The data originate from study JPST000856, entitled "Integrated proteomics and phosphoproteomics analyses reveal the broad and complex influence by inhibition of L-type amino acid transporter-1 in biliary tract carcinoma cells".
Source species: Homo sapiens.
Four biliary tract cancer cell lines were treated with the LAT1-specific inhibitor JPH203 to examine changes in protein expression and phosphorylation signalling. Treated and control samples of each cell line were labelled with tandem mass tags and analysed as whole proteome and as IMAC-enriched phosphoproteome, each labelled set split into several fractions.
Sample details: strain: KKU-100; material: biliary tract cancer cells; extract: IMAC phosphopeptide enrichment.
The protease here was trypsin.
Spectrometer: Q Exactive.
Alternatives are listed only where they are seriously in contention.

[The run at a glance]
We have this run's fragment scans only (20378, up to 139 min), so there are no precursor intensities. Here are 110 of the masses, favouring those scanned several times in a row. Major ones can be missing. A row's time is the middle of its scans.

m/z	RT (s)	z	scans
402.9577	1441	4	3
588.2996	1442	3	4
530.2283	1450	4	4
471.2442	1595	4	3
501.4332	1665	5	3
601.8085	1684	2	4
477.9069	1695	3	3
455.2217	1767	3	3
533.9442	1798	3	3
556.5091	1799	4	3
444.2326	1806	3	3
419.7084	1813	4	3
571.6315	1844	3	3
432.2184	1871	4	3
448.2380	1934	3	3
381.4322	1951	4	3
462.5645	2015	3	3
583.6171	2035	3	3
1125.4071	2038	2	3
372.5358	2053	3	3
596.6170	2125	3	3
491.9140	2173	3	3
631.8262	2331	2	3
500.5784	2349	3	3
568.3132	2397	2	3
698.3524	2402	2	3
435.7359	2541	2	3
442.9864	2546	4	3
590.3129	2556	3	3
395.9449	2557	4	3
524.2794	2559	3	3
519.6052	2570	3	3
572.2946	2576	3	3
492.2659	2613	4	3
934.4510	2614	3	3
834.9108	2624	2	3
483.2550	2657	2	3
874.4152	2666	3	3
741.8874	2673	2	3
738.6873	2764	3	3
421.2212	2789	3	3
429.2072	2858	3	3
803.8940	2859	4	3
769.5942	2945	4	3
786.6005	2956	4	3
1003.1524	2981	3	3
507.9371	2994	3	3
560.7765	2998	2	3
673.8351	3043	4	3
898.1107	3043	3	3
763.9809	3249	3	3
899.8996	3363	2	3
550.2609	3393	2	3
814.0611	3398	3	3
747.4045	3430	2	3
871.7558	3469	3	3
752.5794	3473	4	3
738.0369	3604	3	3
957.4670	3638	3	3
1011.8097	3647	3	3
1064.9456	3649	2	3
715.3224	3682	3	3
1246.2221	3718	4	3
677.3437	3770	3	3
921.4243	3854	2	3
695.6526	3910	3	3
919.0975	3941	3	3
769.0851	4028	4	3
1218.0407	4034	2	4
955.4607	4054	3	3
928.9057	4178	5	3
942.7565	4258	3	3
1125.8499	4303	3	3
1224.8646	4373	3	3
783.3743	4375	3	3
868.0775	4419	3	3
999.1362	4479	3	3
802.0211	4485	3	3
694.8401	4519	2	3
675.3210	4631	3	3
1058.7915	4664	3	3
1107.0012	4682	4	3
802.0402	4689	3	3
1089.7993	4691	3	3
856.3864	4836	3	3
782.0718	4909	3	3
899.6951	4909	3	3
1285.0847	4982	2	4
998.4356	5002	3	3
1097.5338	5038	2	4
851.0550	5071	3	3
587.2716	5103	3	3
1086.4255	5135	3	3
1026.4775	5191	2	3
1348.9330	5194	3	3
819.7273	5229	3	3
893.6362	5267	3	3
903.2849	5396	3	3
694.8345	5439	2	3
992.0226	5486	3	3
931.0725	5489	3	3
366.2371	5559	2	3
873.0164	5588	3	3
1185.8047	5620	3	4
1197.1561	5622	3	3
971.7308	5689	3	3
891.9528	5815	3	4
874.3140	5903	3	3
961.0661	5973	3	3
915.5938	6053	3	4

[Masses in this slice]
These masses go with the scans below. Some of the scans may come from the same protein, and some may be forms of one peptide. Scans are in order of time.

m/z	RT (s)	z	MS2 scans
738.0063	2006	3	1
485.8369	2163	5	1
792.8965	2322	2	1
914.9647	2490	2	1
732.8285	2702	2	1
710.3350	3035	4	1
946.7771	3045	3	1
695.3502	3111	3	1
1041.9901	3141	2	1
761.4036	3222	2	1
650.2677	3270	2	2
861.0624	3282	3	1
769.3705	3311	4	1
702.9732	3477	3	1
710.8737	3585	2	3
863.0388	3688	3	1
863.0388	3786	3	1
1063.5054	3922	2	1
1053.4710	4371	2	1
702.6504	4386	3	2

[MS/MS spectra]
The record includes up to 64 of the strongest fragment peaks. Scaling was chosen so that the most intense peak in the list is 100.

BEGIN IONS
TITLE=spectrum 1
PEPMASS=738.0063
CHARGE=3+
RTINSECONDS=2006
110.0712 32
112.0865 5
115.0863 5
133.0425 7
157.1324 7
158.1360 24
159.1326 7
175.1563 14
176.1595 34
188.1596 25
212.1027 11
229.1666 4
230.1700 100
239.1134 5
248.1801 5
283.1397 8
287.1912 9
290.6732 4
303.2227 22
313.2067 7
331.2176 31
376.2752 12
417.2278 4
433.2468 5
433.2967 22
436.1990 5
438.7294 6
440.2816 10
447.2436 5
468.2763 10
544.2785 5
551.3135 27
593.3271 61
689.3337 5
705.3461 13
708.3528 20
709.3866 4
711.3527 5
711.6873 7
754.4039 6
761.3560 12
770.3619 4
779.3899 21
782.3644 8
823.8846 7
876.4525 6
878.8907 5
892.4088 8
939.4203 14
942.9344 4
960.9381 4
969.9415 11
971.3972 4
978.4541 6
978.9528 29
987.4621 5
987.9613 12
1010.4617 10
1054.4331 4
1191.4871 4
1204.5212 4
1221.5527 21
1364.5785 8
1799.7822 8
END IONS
Peaks accounted for: 376.2752 = y1 +K[TMT6plex], 433.2967 = y2 +G, 593.3271 = y3 +C[Carbamidomethyl], 708.3528 = y4 +D, 779.3899 = y5 +A, 939.4203 = y6 +C[Carbamidomethyl], 1010.4617 = y7 +A, 1221.5527 = y9 +PN, 689.3337 = y10^2 +R, 782.3644 = y12^2 +GE, 331.2176 = b1 +[TMT6plex]-T, 468.2763 = b2 +H, 1204.5212 = y9-NH3, 823.8846 = y13-H3PO4^2, 892.4088 = y14-H3PO4^2, 551.3135 = b3-H3PO4, 447.2436 = b6-H3PO4^2, 761.3560 = b12-H3PO4^2, 303.2227 = a1, 440.2816 = a2, 705.3461 = p-H3PO4^3, 212.1027 = PN internal, 283.1397 = PNA internal, 110.0712 = H immonium, 112.0865 = R-NH3 immonium, 133.0425 = C(cam) immonium, 230.1700 = intact tag
Candidates, best first:
  [TMT6plex]-THT[Phospho]GERPNAC[Carbamidomethyl]ADC[Carbamidomethyl]GK[TMT6plex] [99%]

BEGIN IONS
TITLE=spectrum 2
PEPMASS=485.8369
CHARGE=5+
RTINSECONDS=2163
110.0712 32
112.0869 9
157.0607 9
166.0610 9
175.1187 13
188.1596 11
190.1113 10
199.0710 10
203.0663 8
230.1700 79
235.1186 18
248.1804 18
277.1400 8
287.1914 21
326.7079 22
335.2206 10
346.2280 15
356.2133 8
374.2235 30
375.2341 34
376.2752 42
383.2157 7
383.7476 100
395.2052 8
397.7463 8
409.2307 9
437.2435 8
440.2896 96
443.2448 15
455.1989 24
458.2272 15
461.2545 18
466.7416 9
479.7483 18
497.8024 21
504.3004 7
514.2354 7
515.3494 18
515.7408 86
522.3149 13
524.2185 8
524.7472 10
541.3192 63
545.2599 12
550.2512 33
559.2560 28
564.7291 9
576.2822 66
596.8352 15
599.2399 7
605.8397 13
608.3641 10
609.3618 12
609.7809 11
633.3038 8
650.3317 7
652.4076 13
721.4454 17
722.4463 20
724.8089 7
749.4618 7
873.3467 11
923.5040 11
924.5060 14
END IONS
Peaks accounted for: 376.2752 = y1 +K[TMT6plex], 335.2206 = y3^2 +HR, 383.7476 = y4^2 +P, 440.2896 = y5^2 +L, 497.8024 = y6^2 +D, 541.3192 = y7^2 +S, 605.8397 = y8^2 +E, 287.1914 = b1 +[TMT6plex]-G, 374.2235 = b2 +S, 461.2545 = b3 +S, 576.2822 = b4 +D, 633.3038 = b5 +G, 395.2052 = b6^2 +R, 564.7291 = b9^2 +GS[Phospho]D, 515.3494 = y2-NH3, 652.4076 = y3-NH3, 326.7079 = y3-NH3^2, 749.4618 = y4-NH3, 375.2341 = y4-NH3^2, 596.8352 = y8-H2O^2, 356.2133 = b2-H2O, 443.2448 = b3-H2O, 458.2272 = b8-H3PO4^2, 515.7408 = b9-H3PO4^2, 559.2560 = b10-H3PO4^2, 599.2399 = b10-H2O^2, 724.8089 = b13-H3PO4^2, 346.2280 = a2, 203.0663 = SD internal, 235.1186 = PH internal, 504.3004 = LPHR internal, 110.0712 = H immonium, 112.0869 = R-NH3 immonium, 230.1700 = intact tag
Candidates, best first:
  [TMT6plex]-GSSDGRGS[Phospho]DSESDLPHRK[TMT6plex] [95%]

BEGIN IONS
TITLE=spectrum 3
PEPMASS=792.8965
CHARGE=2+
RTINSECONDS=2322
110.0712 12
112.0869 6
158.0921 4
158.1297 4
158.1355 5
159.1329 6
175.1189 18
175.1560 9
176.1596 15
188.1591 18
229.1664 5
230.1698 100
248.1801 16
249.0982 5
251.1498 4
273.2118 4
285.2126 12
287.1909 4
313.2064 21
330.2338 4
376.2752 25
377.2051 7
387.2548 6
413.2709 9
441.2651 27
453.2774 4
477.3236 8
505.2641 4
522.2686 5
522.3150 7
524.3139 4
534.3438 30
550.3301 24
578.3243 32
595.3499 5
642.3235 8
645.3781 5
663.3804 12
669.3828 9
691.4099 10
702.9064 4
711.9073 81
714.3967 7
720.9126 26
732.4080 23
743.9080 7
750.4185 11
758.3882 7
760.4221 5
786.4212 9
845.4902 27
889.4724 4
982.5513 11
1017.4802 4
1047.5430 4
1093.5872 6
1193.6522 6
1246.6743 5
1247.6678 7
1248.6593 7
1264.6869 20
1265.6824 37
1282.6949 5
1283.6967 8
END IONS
Peaks accounted for: 376.2752 = y1 +K[TMT6plex], 477.3236 = y2 +T, 534.3438 = y3 +G, 663.3804 = y4 +E, 377.2051 = b1 +[TMT6plex]-M[Oxidation], 505.2641 = b2 +Q, 642.3235 = b3 +H, 645.3781 = y4-H2O, 732.4080 = y5-H3PO4, 845.4902 = y6-H3PO4, 982.5513 = y7-H3PO4, 441.2651 = b2-CH4SO, 578.3243 = b3-CH4SO, 691.4099 = b4-CH4SO, 743.9080 = p-H3PO4^2, 110.0712 = H immonium, 230.1698 = intact tag
Candidates, best first:
  [TMT6plex]-M[Oxidation]QHLS[Phospho]EGTK[TMT6plex] [99%]

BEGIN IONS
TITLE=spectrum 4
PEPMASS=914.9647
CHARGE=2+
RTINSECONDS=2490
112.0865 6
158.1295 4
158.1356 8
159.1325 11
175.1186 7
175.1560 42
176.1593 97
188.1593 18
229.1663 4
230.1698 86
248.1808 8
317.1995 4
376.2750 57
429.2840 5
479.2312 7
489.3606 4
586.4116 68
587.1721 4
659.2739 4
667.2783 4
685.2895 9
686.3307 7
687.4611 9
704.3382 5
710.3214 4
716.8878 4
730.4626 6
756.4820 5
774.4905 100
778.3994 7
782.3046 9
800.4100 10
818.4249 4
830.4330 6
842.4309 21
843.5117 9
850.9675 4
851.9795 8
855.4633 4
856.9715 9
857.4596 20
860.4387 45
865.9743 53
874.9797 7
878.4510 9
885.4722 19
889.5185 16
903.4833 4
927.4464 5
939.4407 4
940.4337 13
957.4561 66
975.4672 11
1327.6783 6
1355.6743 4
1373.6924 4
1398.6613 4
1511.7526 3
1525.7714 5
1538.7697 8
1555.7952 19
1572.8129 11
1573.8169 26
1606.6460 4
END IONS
Peaks accounted for: 376.2750 = y1 +K[TMT6plex], 489.3606 = y2 +L, 586.4116 = y3 +P, 687.4611 = y4 +T, 1398.6613 = y10, 317.1995 = b1 +[TMT6plex]-S, 704.3382 = b6, 860.4387 = b7 +R, 975.4672 = b8 +N[Deamidated], 756.4820 = y5-H3PO4, 686.3307 = b6-H2O, 842.4309 = b7-H2O, 957.4561 = b8-H2O, 479.2312 = b8-H2O^2, 1355.6743 = b12-H3PO4, 865.9743 = p-H3PO4^2, 112.0865 = R-NH3 immonium, 230.1698 = intact tag
Candidates, best first:
  [TMT6plex]-SGGSGERN[Deamidated]S[Phospho]TPLK[TMT6plex] [90%]

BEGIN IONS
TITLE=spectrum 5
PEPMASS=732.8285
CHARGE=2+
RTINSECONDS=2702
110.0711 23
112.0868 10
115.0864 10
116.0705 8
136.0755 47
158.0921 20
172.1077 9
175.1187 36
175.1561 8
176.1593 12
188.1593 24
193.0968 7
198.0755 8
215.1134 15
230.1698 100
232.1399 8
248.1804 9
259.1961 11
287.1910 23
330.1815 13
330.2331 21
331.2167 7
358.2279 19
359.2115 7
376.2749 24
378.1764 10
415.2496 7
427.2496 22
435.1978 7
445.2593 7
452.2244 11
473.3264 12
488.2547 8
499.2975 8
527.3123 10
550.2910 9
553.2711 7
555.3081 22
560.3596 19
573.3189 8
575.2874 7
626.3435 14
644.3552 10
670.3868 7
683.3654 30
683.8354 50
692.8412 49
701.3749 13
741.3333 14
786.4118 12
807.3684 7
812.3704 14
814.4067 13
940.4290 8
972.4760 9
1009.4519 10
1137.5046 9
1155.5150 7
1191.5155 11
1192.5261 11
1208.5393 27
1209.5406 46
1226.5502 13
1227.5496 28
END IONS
Peaks accounted for: 175.1187 = y1 +R, 232.1399 = y2 +G, 452.2244 = y4 +GY, 553.2711 = y5 +T, 741.3333 = y7 +GM, 812.3704 = y8 +A, 940.4290 = y9 +Q, 287.1910 = b1 +[TMT6plex]-G, 358.2279 = b2 +A, 158.0921 = y1-NH3, 215.1134 = y2-NH3, 378.1764 = y3-NH3, 435.1978 = y4-NH3, 1009.4519 = y10-H3PO4, 427.2496 = b3-H3PO4, 555.3081 = b4-H3PO4, 626.3435 = b5-H3PO4, 683.3654 = b6-H3PO4, 814.4067 = b7-H3PO4, 972.4760 = b9-H3PO4, 259.1961 = a1, 330.2331 = a2, 683.8354 = p-H3PO4^2, 112.0868 = R-NH3 immonium, 136.0755 = Y immonium, 230.1698 = intact tag
Candidates, best first:
  [TMT6plex]-GAS[Phospho]QAGMTGYGR [99%]

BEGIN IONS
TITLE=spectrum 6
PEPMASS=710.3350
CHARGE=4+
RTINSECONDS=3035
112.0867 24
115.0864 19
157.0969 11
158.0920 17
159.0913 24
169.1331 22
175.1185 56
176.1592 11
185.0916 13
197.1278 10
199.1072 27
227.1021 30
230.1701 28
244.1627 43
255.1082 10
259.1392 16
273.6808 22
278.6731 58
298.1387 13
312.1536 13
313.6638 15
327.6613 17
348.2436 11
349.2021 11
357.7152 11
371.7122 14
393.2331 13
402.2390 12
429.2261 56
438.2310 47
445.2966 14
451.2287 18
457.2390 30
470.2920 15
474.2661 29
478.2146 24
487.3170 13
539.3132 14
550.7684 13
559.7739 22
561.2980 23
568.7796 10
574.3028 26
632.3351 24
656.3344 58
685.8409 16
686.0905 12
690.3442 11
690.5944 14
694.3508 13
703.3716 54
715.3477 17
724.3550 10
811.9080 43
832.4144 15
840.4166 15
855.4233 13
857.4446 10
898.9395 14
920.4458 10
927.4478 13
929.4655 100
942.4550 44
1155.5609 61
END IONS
Peaks accounted for: 175.1185 = y1 +R, 474.2661 = y4 +PTT, 561.2980 = y5 +S, 632.3351 = y6 +A, 703.3716 = y7 +A, 832.4144 = y8 +E, 929.4655 = y9 +P, 1155.5609 = y11 +PE, 656.3344 = y12^2 +R, 811.9080 = y15^2 +PVD, 855.4233 = y16^2 +S, 898.9395 = y17^2 +S, 942.4550 = y18^2 +S, 487.3170 = b2 +[TMT6plex]-TR, 244.1627 = b2^2, 327.6613 = b3^2 +S[Phospho], 478.2146 = b5^2 +WD, 158.0920 = y1-NH3, 259.1392 = y2-NH3, 457.2390 = y4-NH3, 470.2920 = b2-NH3, 278.6731 = b3-H3PO4^2, 371.7122 = b4-H3PO4^2, 857.4446 = b5-H3PO4, 429.2261 = b5-H3PO4^2, 559.7739 = b8-H3PO4^2, 715.3477 = b11-H3PO4^2, 685.8409 = p-H3PO4^4, 157.0969 = SP-CO internal, 169.1331 = PV-CO internal, 185.0916 = SP internal, 197.1278 = PV internal, 199.1072 = PT internal, 227.1021 = PE internal, 298.1387 = PEA internal, 312.1536 = PVD internal, 694.3508 = PVDRPE internal, 112.0867 = R-NH3 immonium, 159.0913 = W immonium, 230.1701 = intact tag, 686.0905 = p-H3PO4^4 isotope
Candidates, best first:
  [TMT6plex]-TRS[Phospho]WDSSSPVDRPEPEAASPTTR [99%]

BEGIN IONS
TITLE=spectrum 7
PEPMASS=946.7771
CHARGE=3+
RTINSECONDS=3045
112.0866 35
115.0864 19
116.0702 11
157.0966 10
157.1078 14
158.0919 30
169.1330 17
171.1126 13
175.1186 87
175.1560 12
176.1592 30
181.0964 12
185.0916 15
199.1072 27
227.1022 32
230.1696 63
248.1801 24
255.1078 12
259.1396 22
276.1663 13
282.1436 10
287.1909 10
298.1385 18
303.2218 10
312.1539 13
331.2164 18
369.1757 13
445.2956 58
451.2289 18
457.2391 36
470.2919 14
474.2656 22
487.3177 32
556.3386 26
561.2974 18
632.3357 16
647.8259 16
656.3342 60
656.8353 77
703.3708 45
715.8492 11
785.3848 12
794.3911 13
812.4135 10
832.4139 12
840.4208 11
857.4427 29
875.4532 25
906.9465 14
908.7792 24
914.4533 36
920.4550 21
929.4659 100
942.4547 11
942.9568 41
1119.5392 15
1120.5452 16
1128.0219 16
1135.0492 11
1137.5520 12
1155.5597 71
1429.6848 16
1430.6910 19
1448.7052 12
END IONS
The same neutral mass as scan 6, in a different charge state and at about the same time. Shared peaks include scan 6's y5, y6, y7, y8, y9, y11, y12^2 and y18^2.
Peaks accounted for: 175.1186 = y1 +R, 276.1663 = y2 +T, 474.2656 = y4 +PT, 561.2974 = y5 +S, 632.3357 = y6 +A, 703.3708 = y7 +A, 832.4139 = y8 +E, 929.4659 = y9 +P, 1155.5597 = y11 +PE, 656.3342 = y12^2 +R, 942.4547 = y18^2, 331.2164 = b1 +[TMT6plex]-T, 487.3177 = b2 +R, 157.1078 = y1-H2O, 158.0919 = y1-NH3, 259.1396 = y2-NH3, 457.2391 = y4-NH3, 1137.5520 = y11-H2O, 647.8259 = y12-NH3^2, 470.2919 = b2-NH3, 556.3386 = b3-H3PO4, 857.4427 = b5-H3PO4, 1429.6848 = b11-H3PO4, 303.2218 = a1, 157.0966 = SP-CO internal, 171.1126 = PT-CO internal, 181.0964 = PT-H2O internal, 185.0916 = SP internal, 199.1072 = PT internal, 227.1022 = PE internal, 298.1385 = PEA internal, 312.1539 = PVD internal, 369.1757 = PEAA internal, 112.0866 = R-NH3 immonium, 230.1696 = intact tag, 656.8353 = y12^2 isotope, 1430.6910 = b11-H3PO4 isotope
Candidates, best first:
  [TMT6plex]-TRS[Phospho]WDSSSPVDRPEPEAASPTTR [50%]
  [TMT6plex]-TRSWDS[Phospho]SSPVDRPEPEAASPTTR [25%]
  [TMT6plex]-TRSWDSS[Phospho]SPVDRPEPEAASPTTR [10%]
  [TMT6plex]-TRSWDSSS[Phospho]PVDRPEPEAASPTTR [10%]

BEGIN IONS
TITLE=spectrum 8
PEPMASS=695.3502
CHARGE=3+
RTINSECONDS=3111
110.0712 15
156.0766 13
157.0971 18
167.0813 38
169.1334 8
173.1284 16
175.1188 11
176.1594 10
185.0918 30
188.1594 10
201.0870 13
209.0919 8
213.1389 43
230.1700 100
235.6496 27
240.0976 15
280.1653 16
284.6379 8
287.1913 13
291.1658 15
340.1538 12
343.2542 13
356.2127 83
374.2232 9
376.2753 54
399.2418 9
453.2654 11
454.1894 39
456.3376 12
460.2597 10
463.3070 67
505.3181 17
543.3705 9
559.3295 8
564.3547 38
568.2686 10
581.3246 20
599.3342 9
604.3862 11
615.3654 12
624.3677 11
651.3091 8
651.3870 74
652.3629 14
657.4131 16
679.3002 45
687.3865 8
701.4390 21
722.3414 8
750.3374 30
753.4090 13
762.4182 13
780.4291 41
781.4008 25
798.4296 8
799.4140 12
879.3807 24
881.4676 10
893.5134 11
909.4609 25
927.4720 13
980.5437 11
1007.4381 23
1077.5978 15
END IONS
Peaks accounted for: 376.2753 = y1 +K[TMT6plex], 463.3070 = y2 +S, 564.3547 = y3 +T, 651.3870 = y4 +S, 780.4291 = y5 +E, 893.5134 = y6 +L, 980.5437 = y7 +S, 1077.5978 = y8 +P, 287.1913 = b1 +[TMT6plex]-G, 454.1894 = b2 +S[Phospho], 679.3002 = b4 +PQ, 750.3374 = b5 +A, 879.3807 = b6 +E, 1007.4381 = b7 +Q, 762.4182 = y5-H2O, 356.2127 = b2-H3PO4, 453.2654 = b3-H3PO4, 581.3246 = b4-H3PO4, 652.3629 = b5-H3PO4, 781.4008 = b6-H3PO4, 909.4609 = b7-H3PO4, 651.3091 = a4, 722.3414 = a5, 157.0971 = PS-CO internal, 167.0813 = PS-H2O internal, 185.0918 = PS internal, 201.0870 = AE internal, 230.1700 = intact tag
Candidates, best first:
  [TMT6plex]-GS[Phospho]PQAEQPSLESTSK[TMT6plex] [99%]

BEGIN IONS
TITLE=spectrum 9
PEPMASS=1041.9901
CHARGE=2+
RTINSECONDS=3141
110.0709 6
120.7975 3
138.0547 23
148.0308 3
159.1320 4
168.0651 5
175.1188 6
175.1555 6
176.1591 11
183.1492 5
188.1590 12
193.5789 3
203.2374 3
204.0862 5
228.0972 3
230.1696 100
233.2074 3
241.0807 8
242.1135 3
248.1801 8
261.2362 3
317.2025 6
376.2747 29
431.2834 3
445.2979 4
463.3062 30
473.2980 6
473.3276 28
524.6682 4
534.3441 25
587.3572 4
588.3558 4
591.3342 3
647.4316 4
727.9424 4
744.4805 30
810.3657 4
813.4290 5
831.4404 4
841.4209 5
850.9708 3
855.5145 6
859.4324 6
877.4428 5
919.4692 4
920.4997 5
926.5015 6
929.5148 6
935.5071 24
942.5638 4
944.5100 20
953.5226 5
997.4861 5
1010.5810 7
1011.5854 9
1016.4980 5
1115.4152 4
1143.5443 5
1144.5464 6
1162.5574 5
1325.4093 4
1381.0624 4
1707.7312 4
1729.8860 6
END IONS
Peaks accounted for: 376.2747 = y1 +K[TMT6plex], 463.3062 = y2 +S, 534.3441 = y3 +A, 647.4316 = y4 +L, 744.4805 = y5 +P, 877.4428 = b6, 445.2979 = y2-H2O, 855.5145 = y6-NH3, 241.0807 = b2-H2O, 859.4324 = b6-H2O, 230.1696 = intact tag
Candidates, best first:
  [Acetyl]-SESSSK[TMT6plex]S[Phospho]S[Phospho]QPLASK[TMT6plex] [40%]
  [Acetyl]-S[Phospho]ESSSK[TMT6plex]SS[Phospho]QPLASK[TMT6plex] [20%]
  [Acetyl]-S[Phospho]ESSSK[TMT6plex]S[Phospho]SQPLASK[TMT6plex] [15%]

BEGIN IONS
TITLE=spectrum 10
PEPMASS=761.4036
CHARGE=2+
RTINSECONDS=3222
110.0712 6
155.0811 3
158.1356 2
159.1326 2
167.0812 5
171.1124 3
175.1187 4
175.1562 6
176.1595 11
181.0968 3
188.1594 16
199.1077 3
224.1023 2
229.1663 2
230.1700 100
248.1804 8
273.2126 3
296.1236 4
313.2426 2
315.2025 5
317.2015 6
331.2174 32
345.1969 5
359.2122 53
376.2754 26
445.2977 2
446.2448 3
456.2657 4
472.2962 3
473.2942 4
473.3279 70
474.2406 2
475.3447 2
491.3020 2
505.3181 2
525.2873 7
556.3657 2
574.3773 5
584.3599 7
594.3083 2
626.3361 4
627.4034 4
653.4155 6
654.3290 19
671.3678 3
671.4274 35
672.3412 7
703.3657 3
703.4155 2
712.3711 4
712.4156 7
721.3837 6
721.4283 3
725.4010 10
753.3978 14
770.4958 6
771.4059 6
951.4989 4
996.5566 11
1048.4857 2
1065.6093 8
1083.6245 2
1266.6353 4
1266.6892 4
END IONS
Peaks accounted for: 376.2754 = y1 +K[TMT6plex], 473.3279 = y2 +P, 574.3773 = y3 +T, 671.4274 = y4 +P, 770.4958 = y5 +V, 359.2122 = b1 +[TMT6plex]-E, 456.2657 = b2 +P, 556.3657 = y3-H2O, 653.4155 = y4-H2O, 1065.6093 = y8-H3PO4, 525.2873 = b3-H3PO4, 654.3290 = b4-H3PO4, 753.3978 = b5-H3PO4, 951.4989 = b7-H3PO4, 331.2174 = a1, 712.4156 = p-H3PO4^2, 171.1124 = PT-CO internal, 181.0968 = PT-H2O internal, 199.1077 = PT internal, 230.1700 = intact tag
Candidates, best first:
  [TMT6plex]-EPS[Phospho]EVPTPK[TMT6plex] [99%]

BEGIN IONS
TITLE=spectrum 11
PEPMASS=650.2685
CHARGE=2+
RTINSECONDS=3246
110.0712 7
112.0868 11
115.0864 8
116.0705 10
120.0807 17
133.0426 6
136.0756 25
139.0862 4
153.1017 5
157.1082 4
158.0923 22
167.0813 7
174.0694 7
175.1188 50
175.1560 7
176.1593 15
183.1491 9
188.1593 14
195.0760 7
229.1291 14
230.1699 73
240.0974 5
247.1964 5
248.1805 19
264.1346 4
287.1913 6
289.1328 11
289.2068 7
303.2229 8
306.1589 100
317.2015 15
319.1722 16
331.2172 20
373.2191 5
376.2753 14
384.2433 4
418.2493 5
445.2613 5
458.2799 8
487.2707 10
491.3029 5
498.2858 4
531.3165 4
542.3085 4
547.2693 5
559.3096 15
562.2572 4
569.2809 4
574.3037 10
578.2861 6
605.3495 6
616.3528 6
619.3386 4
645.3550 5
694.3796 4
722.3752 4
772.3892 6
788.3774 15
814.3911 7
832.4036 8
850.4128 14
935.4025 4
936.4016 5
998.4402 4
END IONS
Peaks accounted for: 175.1188 = y1 +R, 306.1589 = y2 +M, 317.2015 = b1 +[TMT6plex]-S, 418.2493 = b2 +T, 157.1082 = y1-H2O, 158.0923 = y1-NH3, 289.1328 = y2-NH3, 487.2707 = b3-H3PO4, 289.2068 = a1, 112.0868 = R-NH3 immonium, 120.0807 = F immonium, 230.1699 = intact tag
Candidates, best first:
  [TMT6plex]-STS[Phospho]M[Oxidation]FDMR [95%]

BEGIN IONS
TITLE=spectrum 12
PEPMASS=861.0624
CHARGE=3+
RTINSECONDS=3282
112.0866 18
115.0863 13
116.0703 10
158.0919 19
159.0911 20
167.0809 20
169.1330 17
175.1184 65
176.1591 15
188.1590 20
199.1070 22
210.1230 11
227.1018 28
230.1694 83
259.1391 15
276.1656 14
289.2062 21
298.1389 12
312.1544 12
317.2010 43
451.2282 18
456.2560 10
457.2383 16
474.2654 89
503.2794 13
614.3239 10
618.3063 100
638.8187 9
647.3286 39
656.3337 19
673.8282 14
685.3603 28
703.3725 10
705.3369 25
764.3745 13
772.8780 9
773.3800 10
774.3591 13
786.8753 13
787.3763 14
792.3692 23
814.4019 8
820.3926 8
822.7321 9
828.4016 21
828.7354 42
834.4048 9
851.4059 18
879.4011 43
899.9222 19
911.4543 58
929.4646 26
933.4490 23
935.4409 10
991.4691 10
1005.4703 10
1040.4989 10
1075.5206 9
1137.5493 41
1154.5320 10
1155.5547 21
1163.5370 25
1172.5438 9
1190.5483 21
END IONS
Peaks accounted for: 175.1184 = y1 +R, 276.1656 = y2 +T, 474.2654 = y4 +PT, 317.2010 = b1 +[TMT6plex]-S, 503.2794 = b2 +W, 618.3063 = b3 +D, 705.3369 = b4 +S, 792.3692 = b5 +S, 879.4011 = b6 +S, 1075.5206 = b8 +PV, 1190.5483 = b9 +D, 673.8282 = b10^2 +R, 786.8753 = b12^2 +PE, 899.9222 = b14^2 +PE, 935.4409 = b15^2 +A, 158.0919 = y1-NH3, 259.1391 = y2-NH3, 456.2560 = y4-H2O, 457.2383 = y4-NH3, 614.3239 = y6-H3PO4, 685.3603 = y7-H3PO4, 814.4019 = y8-H3PO4, 911.4543 = y9-H3PO4, 1040.4989 = y10-H3PO4, 1137.5493 = y11-H3PO4, 647.3286 = y12-H3PO4^2, 933.4490 = y18-H3PO4^2, 774.3591 = b5-H2O, 1172.5438 = b9-H2O, 1005.4703 = b17-H3PO4^2, 289.2062 = a1, 764.3745 = a5, 851.4059 = a6, 828.4016 = p-H3PO4^3, 199.1070 = PT internal, 227.1018 = PE internal, 298.1389 = PEA internal, 312.1544 = PVD internal, 112.0866 = R-NH3 immonium, 159.0911 = W immonium, 230.1694 = intact tag, 787.3763 = b12^2 isotope, 828.7354 = p-H3PO4^3 isotope
Candidates, best first:
  [TMT6plex]-SWDSSSPVDRPEPEAAS[Phospho]PTTR [99%]

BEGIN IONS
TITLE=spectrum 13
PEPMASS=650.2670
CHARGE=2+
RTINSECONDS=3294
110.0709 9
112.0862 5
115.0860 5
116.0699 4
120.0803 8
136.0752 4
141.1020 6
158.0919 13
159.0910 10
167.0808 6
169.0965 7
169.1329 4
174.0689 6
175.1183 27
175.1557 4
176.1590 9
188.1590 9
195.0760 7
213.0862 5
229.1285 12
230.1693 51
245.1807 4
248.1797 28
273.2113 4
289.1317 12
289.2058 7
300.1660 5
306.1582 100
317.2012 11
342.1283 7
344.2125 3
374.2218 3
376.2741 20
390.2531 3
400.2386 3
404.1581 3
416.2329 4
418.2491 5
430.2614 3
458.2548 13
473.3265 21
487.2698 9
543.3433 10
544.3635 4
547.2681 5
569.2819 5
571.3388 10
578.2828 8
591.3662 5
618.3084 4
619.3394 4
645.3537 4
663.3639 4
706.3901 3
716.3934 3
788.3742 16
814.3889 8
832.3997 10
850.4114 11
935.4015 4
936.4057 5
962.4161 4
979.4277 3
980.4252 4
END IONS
The same precursor as scan 11. Recurring here: that scan's b1, b2, y1 and y2.
Peaks accounted for: 175.1183 = y1 +R, 306.1582 = y2 +M, 317.2012 = b1 +[TMT6plex]-S, 418.2491 = b2 +T, 158.0919 = y1-NH3, 289.1317 = y2-NH3, 404.1581 = y3-NH3, 400.2386 = b2-H2O, 487.2698 = b3-H3PO4, 289.2058 = a1, 390.2531 = a2, 112.0862 = R-NH3 immonium, 120.0803 = F immonium, 230.1693 = intact tag
Candidates, best first:
  [TMT6plex]-STS[Phospho]M[Oxidation]FDMR [95%]

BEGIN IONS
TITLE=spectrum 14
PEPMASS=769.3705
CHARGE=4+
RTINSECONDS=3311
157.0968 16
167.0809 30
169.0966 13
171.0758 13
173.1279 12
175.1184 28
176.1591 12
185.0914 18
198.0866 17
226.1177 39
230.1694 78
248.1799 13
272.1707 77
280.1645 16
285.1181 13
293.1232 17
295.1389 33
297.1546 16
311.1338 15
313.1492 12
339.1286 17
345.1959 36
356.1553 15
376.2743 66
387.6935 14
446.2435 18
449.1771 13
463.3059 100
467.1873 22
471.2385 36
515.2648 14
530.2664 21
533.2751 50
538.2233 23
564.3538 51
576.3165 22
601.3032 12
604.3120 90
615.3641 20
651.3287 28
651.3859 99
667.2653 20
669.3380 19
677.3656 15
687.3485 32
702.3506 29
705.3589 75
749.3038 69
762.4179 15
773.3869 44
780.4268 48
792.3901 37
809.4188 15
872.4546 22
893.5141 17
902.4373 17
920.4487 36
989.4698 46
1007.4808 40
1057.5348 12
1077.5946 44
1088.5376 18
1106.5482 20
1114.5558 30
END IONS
Relative to scan 8, the neutral mass is about 990.42 Da heavier. Shared peaks include scan 8's y1, y2, y3, y4, y5, y6 and y8.
Peaks accounted for: 376.2743 = y1 +K[TMT6plex], 463.3059 = y2 +S, 564.3538 = y3 +T, 651.3859 = y4 +S, 780.4268 = y5 +E, 893.5141 = y6 +L, 1077.5946 = y8 +PS, 345.1959 = b1 +[TMT6plex]-D, 446.2435 = b2 +T, 533.2751 = b3 +S, 604.3120 = b4 +A, 705.3589 = b5 +T, 792.3901 = b6 +S, 920.4487 = b7 +Q, 1007.4808 = b8 +S, 1106.5482 = b9 +V, 762.4179 = y5-H2O, 515.2648 = b3-H2O, 687.3485 = b5-H2O, 902.4373 = b7-H2O, 989.4698 = b8-H2O, 1088.5376 = b9-H2O, 576.3165 = a4, 677.3656 = a5, 157.0968 = PS-CO internal, 167.0809 = PS-H2O internal, 185.0914 = PS internal, 226.1177 = PQ internal, 295.1389 = QPS-H2O internal, 297.1546 = PQA internal, 313.1492 = QPS internal, 230.1694 = intact tag
Candidates, best first:
  [TMT6plex]-DTSATSQSVNGS[Phospho]PQAEQPSLESTSK[TMT6plex] [98%]

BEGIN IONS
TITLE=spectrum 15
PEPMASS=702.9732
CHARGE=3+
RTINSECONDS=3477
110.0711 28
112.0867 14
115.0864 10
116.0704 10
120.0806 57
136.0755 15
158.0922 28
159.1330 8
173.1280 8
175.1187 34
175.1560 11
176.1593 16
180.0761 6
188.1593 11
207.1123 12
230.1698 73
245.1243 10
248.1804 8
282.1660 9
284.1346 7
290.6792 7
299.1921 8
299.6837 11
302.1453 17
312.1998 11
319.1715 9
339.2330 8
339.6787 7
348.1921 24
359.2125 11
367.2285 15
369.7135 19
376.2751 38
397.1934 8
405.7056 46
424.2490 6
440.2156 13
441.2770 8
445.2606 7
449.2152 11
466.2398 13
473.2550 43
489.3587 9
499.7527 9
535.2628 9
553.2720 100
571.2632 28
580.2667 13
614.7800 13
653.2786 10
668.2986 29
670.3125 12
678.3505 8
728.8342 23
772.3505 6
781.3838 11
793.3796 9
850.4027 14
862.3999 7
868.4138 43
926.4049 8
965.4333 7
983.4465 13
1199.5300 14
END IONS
Peaks accounted for: 175.1187 = y1 +R, 319.1715 = y3 +GS, 466.2398 = y4 +F, 553.2720 = y5 +S, 668.2986 = y6 +D, 781.3838 = y7 +L, 868.4138 = y8 +S, 983.4465 = y9 +D, 367.2285 = b1 +[TMT6plex]-H, 424.2490 = b2 +G, 290.6792 = b3^2 +R, 348.1921 = b4^2 +D, 405.7056 = b5^2 +D, 158.0922 = y1-NH3, 245.1243 = y2-NH3, 302.1453 = y3-NH3, 449.2152 = y4-NH3, 535.2628 = y5-H2O, 850.4027 = y8-H2O, 965.4333 = y9-H2O, 1199.5300 = y11-H3PO4, 282.1660 = b3-NH3^2, 678.3505 = b4-NH3, 339.6787 = b4-NH3^2, 793.3796 = b5-NH3, 397.1934 = b5-NH3^2, 440.2156 = b6-H3PO4^2, 571.2632 = b8-H3PO4^2, 614.7800 = b9-H3PO4^2, 728.8342 = b11-H3PO4^2, 772.3505 = b12-H3PO4^2, 339.2330 = a1, 670.3125 = p-H3PO4^3, 110.0711 = H immonium, 112.0867 = R-NH3 immonium, 120.0806 = F immonium, 230.1698 = intact tag
Candidates, best first:
  [TMT6plex]-HGRDDS[Phospho]FDSLDSFGSR [99%]

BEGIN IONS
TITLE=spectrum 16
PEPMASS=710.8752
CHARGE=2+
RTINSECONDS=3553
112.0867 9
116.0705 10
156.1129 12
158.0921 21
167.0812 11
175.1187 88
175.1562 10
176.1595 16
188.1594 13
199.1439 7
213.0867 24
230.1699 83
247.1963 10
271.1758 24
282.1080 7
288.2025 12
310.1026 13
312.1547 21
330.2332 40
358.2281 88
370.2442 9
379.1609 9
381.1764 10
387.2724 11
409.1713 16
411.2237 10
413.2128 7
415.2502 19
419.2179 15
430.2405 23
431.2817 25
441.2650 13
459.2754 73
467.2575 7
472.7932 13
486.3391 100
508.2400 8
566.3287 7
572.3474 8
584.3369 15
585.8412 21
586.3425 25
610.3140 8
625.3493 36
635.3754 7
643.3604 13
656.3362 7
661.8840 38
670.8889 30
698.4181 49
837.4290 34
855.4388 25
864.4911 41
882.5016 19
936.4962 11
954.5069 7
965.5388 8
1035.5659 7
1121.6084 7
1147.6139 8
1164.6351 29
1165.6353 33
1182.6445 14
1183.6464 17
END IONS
Peaks accounted for: 175.1187 = y1 +R, 288.2025 = y2 +L, 387.2724 = y3 +V, 486.3391 = y4 +V, 698.4181 = y6 +PD, 358.2281 = b1 +[TMT6plex]-Q, 459.2754 = b2 +T, 158.0921 = y1-NH3, 271.1758 = y2-NH3, 370.2442 = y3-NH3, 584.3369 = y5-NH3, 864.4911 = y8-H3PO4, 965.5388 = y9-H3PO4, 441.2650 = b2-H2O, 625.3493 = b4-H3PO4, 837.4290 = b6-H3PO4, 936.4962 = b7-H3PO4, 1035.5659 = b8-H3PO4, 330.2332 = a1, 431.2817 = a2, 661.8840 = p-H3PO4^2, 199.1439 = VV internal, 213.0867 = PD internal, 312.1547 = PDV internal, 411.2237 = PDVV internal, 112.0867 = R-NH3 immonium, 230.1699 = intact tag
Candidates, best first:
  [TMT6plex]-QTPS[Phospho]PDVVLR [95%]

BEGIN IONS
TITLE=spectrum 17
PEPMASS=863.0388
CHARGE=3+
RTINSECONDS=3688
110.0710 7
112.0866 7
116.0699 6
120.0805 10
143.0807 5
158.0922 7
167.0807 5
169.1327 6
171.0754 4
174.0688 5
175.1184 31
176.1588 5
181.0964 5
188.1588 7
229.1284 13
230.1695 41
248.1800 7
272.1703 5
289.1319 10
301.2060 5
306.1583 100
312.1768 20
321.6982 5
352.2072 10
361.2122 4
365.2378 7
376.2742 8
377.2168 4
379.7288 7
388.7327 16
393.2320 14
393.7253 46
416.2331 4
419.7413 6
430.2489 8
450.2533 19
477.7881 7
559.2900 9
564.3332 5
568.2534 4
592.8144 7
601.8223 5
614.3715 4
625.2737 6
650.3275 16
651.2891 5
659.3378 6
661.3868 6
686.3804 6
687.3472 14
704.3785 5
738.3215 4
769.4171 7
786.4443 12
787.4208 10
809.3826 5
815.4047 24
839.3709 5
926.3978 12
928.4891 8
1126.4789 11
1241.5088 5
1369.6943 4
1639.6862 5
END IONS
Peaks accounted for: 175.1184 = y1 +R, 306.1583 = y2 +M, 568.2534 = y4 +FD, 393.2320 = b1 +[TMT6plex]-Y, 450.2533 = b2 +G, 352.2072 = b4^2 +PR, 158.0922 = y1-NH3, 289.1319 = y2-NH3, 651.2891 = y5-CH4SO, 738.3215 = y6-CH4SO, 839.3709 = y7-CH4SO, 926.3978 = y8-CH4SO, 1126.4789 = y10-CH4SO, 1241.5088 = y11-CH4SO, 1639.6862 = y15-CH4SO, 686.3804 = b4-NH3, 786.4443 = b5-H3PO4, 393.7253 = b5-H3PO4^2, 592.8144 = b9-H3PO4^2, 650.3275 = b10-H3PO4^2, 365.2378 = a1, 112.0866 = R-NH3 immonium, 120.0805 = F immonium, 230.1695 = intact tag
Candidates, best first:
  [TMT6plex]-YGPRT[Phospho]PVSDDAESTSM[Oxidation]FDMR [85%]

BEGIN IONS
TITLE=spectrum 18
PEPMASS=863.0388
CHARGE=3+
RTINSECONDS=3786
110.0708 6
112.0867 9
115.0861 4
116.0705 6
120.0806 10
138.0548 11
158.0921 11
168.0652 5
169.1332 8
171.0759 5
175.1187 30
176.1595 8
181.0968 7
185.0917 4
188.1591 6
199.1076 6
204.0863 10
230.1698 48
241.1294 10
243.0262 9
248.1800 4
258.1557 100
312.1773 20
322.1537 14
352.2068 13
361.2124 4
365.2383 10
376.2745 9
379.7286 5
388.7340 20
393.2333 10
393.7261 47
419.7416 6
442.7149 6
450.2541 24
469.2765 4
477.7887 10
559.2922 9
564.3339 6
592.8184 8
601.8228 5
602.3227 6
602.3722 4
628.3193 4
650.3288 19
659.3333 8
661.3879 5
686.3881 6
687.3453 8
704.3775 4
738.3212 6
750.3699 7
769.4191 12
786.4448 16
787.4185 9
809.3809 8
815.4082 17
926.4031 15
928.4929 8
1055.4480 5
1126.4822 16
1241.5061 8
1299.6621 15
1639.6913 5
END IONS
The same precursor as scan 17, but 2 min later. A modification may sit on another residue here, which would move the fragments between the two sites. Recurring here: that scan's b1, b2, b4^2 and y1.
Peaks accounted for: 175.1187 = y1 +R, 322.1537 = y2 +M[Oxidation], 393.2333 = b1 +[TMT6plex]-Y, 450.2541 = b2 +G, 352.2068 = b4^2 +PR, 442.7149 = b5^2 +T[Phospho], 158.0921 = y1-NH3, 258.1557 = y2-CH4SO, 738.3212 = y6-CH4SO, 926.4031 = y8-CH4SO, 1055.4480 = y9-CH4SO, 1126.4822 = y10-CH4SO, 1241.5061 = y11-CH4SO, 1639.6913 = y15-CH4SO, 686.3881 = b4-NH3, 786.4448 = b5-H3PO4, 393.7261 = b5-H3PO4^2, 592.8184 = b9-H3PO4^2, 1299.6621 = b10-H3PO4, 650.3288 = b10-H3PO4^2, 750.3699 = b12-H3PO4^2, 365.2383 = a1, 112.0867 = R-NH3 immonium, 120.0806 = F immonium, 230.1698 = intact tag
Candidates, best first:
  [TMT6plex]-YGPRT[Phospho]PVSDDAESTSMFDM[Oxidation]R [90%]

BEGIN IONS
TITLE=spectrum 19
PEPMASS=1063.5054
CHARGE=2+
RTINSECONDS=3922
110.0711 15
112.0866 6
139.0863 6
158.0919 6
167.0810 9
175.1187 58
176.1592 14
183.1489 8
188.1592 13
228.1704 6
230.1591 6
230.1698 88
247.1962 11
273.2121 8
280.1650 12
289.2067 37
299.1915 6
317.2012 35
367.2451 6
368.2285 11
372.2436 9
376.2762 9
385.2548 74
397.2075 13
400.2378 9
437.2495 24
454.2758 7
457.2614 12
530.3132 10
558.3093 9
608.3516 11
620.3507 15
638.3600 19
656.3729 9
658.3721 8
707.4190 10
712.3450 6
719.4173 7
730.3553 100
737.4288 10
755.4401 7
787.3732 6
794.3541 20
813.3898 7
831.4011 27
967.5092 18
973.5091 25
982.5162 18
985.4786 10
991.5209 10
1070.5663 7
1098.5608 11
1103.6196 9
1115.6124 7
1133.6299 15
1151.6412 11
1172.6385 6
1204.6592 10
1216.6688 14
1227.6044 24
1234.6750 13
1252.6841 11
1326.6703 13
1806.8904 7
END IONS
Peaks accounted for: 175.1187 = y1 +R, 385.2548 = y3 +PL, 656.3729 = y6 +PSS, 755.4401 = y7 +V, 1151.6412 = y11, 317.2012 = b1 +[TMT6plex]-S, 794.3541 = b6, 158.0919 = y1-NH3, 367.2451 = y3-H2O, 368.2285 = y3-NH3, 454.2758 = y4-H2O, 638.3600 = y6-H2O, 737.4288 = y7-H2O, 1133.6299 = y11-H2O, 1234.6750 = y12-H3PO4, 400.2378 = b2-CH4SO, 457.2614 = b3-CH4SO, 558.3093 = b4-CH4SO, 730.3553 = b6-CH4SO, 289.2067 = a1, 397.2075 = PGLE internal, 112.0866 = R-NH3 immonium, 230.1698 = intact tag
Candidates, best first:
  [TMT6plex]-SM[Oxidation]GTGDT[Phospho]PGLEVPSSPLR [60%]
  [TMT6plex]-SM[Oxidation]GTGDTPGLEVPSS[Phospho]PLR [30%]

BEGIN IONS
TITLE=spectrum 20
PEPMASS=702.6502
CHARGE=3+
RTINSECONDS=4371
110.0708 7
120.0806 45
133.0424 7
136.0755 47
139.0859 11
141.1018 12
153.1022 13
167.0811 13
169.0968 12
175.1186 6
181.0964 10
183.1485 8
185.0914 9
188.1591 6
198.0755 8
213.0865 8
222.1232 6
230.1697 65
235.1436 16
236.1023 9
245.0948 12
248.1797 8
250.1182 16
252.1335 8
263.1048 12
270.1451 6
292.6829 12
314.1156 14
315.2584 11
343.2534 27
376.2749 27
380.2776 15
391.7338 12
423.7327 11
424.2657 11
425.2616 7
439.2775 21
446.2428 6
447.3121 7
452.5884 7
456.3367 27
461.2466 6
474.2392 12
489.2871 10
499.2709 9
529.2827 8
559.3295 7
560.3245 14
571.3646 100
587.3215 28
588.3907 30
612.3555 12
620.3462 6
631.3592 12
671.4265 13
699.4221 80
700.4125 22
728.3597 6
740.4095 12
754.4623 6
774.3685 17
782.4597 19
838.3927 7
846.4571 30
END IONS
Peaks accounted for: 343.2534 = b1 +[TMT6plex]-I, 456.3367 = b2 +L, 571.3646 = b3 +D, 699.4221 = b4 +Q, 846.4571 = b5 +M[Oxidation], 782.4597 = b5-CH4SO, 315.2584 = a1, 671.4265 = a4, 136.0755 = Y immonium, 230.1697 = intact tag
Candidates, best first:
  [TMT6plex]-ILDQM[Oxidation]PAT[Phospho]PSSPM[Oxidation]YVD [40%]
  [TMT6plex]-ILDQM[Oxidation]PATPSS[Phospho]PM[Oxidation]YVD [35%]
  [TMT6plex]-ILDQM[Oxidation]PATPSSPM[Oxidation]Y[Phospho]VD [5%]
  [TMT6plex]-ILDQM[Oxidation]PATPS[Phospho]SPM[Oxidation]YVD [5%]

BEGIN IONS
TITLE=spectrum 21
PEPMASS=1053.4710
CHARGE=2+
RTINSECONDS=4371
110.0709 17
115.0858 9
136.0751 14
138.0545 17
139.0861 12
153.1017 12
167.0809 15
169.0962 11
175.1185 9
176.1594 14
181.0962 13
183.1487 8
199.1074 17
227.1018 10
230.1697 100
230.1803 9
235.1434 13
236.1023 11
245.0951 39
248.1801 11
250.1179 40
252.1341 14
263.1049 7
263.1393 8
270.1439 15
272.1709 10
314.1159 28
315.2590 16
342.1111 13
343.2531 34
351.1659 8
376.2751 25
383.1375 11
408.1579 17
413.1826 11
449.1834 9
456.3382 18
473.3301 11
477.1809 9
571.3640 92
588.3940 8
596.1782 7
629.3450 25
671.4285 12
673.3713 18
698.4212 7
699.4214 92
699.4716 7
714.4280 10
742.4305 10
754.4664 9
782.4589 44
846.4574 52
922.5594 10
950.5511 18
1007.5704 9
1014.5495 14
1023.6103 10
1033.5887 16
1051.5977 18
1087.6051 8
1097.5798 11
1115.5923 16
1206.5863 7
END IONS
Peaks accounted for: 343.2531 = b1 +[TMT6plex]-I, 456.3382 = b2 +L, 571.3640 = b3 +D, 699.4214 = b4 +Q, 846.4574 = b5 +M[Oxidation], 1014.5495 = b7 +PA, 1115.5923 = b8 +T, 782.4589 = b5-CH4SO, 950.5511 = b7-CH4SO, 1051.5977 = b8-CH4SO, 1097.5798 = b8-H2O, 315.2590 = a1, 671.4285 = a4, 1087.6051 = a8, 252.1341 = PAT-H2O internal, 270.1439 = PAT internal, 408.1579 = PM[Oxidation]Y internal, 596.1782 = PSS[Phospho]PM[Oxidation] internal, 136.0751 = Y immonium, 230.1697 = intact tag
Candidates, best first:
  [TMT6plex]-ILDQM[Oxidation]PATPSS[Phospho]PM[Oxidation]YVD [80%]
  [TMT6plex]-ILDQM[Oxidation]PATPS[Phospho]SPM[Oxidation]YVD [5%]

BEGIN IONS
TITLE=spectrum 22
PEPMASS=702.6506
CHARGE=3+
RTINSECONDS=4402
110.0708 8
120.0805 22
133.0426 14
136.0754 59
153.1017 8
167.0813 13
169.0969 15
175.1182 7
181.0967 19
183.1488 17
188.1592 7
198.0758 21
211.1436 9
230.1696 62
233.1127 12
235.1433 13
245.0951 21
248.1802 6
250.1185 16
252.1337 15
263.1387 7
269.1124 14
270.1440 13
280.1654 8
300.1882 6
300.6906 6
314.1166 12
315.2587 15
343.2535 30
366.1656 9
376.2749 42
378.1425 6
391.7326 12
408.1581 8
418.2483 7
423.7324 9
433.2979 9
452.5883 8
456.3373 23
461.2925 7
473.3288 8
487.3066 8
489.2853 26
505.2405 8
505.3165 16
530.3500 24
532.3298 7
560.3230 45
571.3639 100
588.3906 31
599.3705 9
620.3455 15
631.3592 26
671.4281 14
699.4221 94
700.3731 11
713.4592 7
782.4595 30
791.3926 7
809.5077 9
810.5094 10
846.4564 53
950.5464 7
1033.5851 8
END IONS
Peaks accounted for: 233.1127 = y2 +VD, 343.2535 = b1 +[TMT6plex]-I, 456.3373 = b2 +L, 571.3639 = b3 +D, 699.4221 = b4 +Q, 846.4564 = b5 +M[Oxidation], 782.4595 = b5-CH4SO, 950.5464 = b7-CH4SO, 315.2587 = a1, 671.4281 = a4, 408.1581 = PM[Oxidation]Y internal, 136.0754 = Y immonium, 230.1696 = intact tag
Candidates, best first:
  [TMT6plex]-ILDQM[Oxidation]PAT[Phospho]PSSPM[Oxidation]YVD [40%]
  [TMT6plex]-ILDQM[Oxidation]PATPSS[Phospho]PM[Oxidation]YVD [35%]
  [TMT6plex]-ILDQM[Oxidation]PATPSSPM[Oxidation]Y[Phospho]VD [5%]
  [TMT6plex]-ILDQM[Oxidation]PATPS[Phospho]SPM[Oxidation]YVD [5%]

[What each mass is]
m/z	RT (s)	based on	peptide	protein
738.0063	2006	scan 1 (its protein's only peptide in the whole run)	[TMT6plex]-THT[Phospho]GERPNAC[Carbamidomethyl]ADC[Carbamidomethyl]GK[TMT6plex]	ZNF787 (rests on one peptide)
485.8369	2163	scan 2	[TMT6plex]-GSSDGRGS[Phospho]DSESDLPHRK[TMT6plex]	LIMCH1
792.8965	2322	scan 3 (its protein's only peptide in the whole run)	[TMT6plex]-M[Oxidation]QHLS[Phospho]EGTK[TMT6plex]	ACBD5 (rests on one peptide)
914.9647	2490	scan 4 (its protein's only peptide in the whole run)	[TMT6plex]-SGGSGERN[Deamidated]S[Phospho]TPLK[TMT6plex]	RFX5 (rests on one peptide)
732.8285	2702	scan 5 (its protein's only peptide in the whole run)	[TMT6plex]-GAS[Phospho]QAGMTGYGR	TAGLN (rests on one peptide)
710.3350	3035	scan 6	[TMT6plex]-TRS[Phospho]WDSSSPVDRPEPEAASPTTR	ZC3HC1
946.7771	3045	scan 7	[TMT6plex]-TRS[Phospho]WDSSSPVDRPEPEAASPTTR (site uncertain)	ZC3HC1
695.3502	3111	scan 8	[TMT6plex]-GS[Phospho]PQAEQPSLESTSK[TMT6plex]	ZC3HC1
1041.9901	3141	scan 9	[Acetyl]-SESSSK[TMT6plex]S[Phospho]S[Phospho]QPLASK[TMT6plex] (only a guess)	HMGA1, if the peptide is right
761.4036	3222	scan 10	[TMT6plex]-EPS[Phospho]EVPTPK[TMT6plex]	HMGA1
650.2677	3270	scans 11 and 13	[TMT6plex]-STS[Phospho]M[Oxidation]FDMR	LIMCH1
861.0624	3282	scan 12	[TMT6plex]-SWDSSSPVDRPEPEAAS[Phospho]PTTR	ZC3HC1
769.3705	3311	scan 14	[TMT6plex]-DTSATSQSVNGS[Phospho]PQAEQPSLESTSK[TMT6plex]	ZC3HC1
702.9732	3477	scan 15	[TMT6plex]-HGRDDS[Phospho]FDSLDSFGSR	LIMCH1
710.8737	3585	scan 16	[TMT6plex]-QTPS[Phospho]PDVVLR	LIMCH1
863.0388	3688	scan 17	[TMT6plex]-YGPRT[Phospho]PVSDDAESTSM[Oxidation]FDMR	LIMCH1
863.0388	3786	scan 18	[TMT6plex]-YGPRT[Phospho]PVSDDAESTSMFDM[Oxidation]R	LIMCH1
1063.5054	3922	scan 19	[TMT6plex]-SM[Oxidation]GTGDT[Phospho]PGLEVPSSPLR (site uncertain)	ZC3HC1
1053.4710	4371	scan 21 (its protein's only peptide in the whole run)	[TMT6plex]-ILDQM[Oxidation]PATPSS[Phospho]PM[Oxidation]YVD (site uncertain)	MAP2K4 (rests on one peptide)
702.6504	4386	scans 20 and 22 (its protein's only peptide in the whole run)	[TMT6plex]-ILDQM[Oxidation]PAT[Phospho]PSSPM[Oxidation]YVD (site uncertain)	MAP2K4 (rests on one peptide)

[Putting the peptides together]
- Scans 2, 11, 13, 15, 16, 17 and 18: 5 peptides of LIM and calponin homology domains-containing protein 1 (LIMCH1, Q9UPQ0). These scans cover residues 196-211, 214-241 and 313-332 of its 1083 residues.
- Scans 6, 7, 8, 12, 14 and 19: 5 peptides of Zinc finger C3HC-type protein 1 (ZC3HC1, Q86WB0). These scans cover residues 51-75, 352-374 and 381-398 of its 502 residues.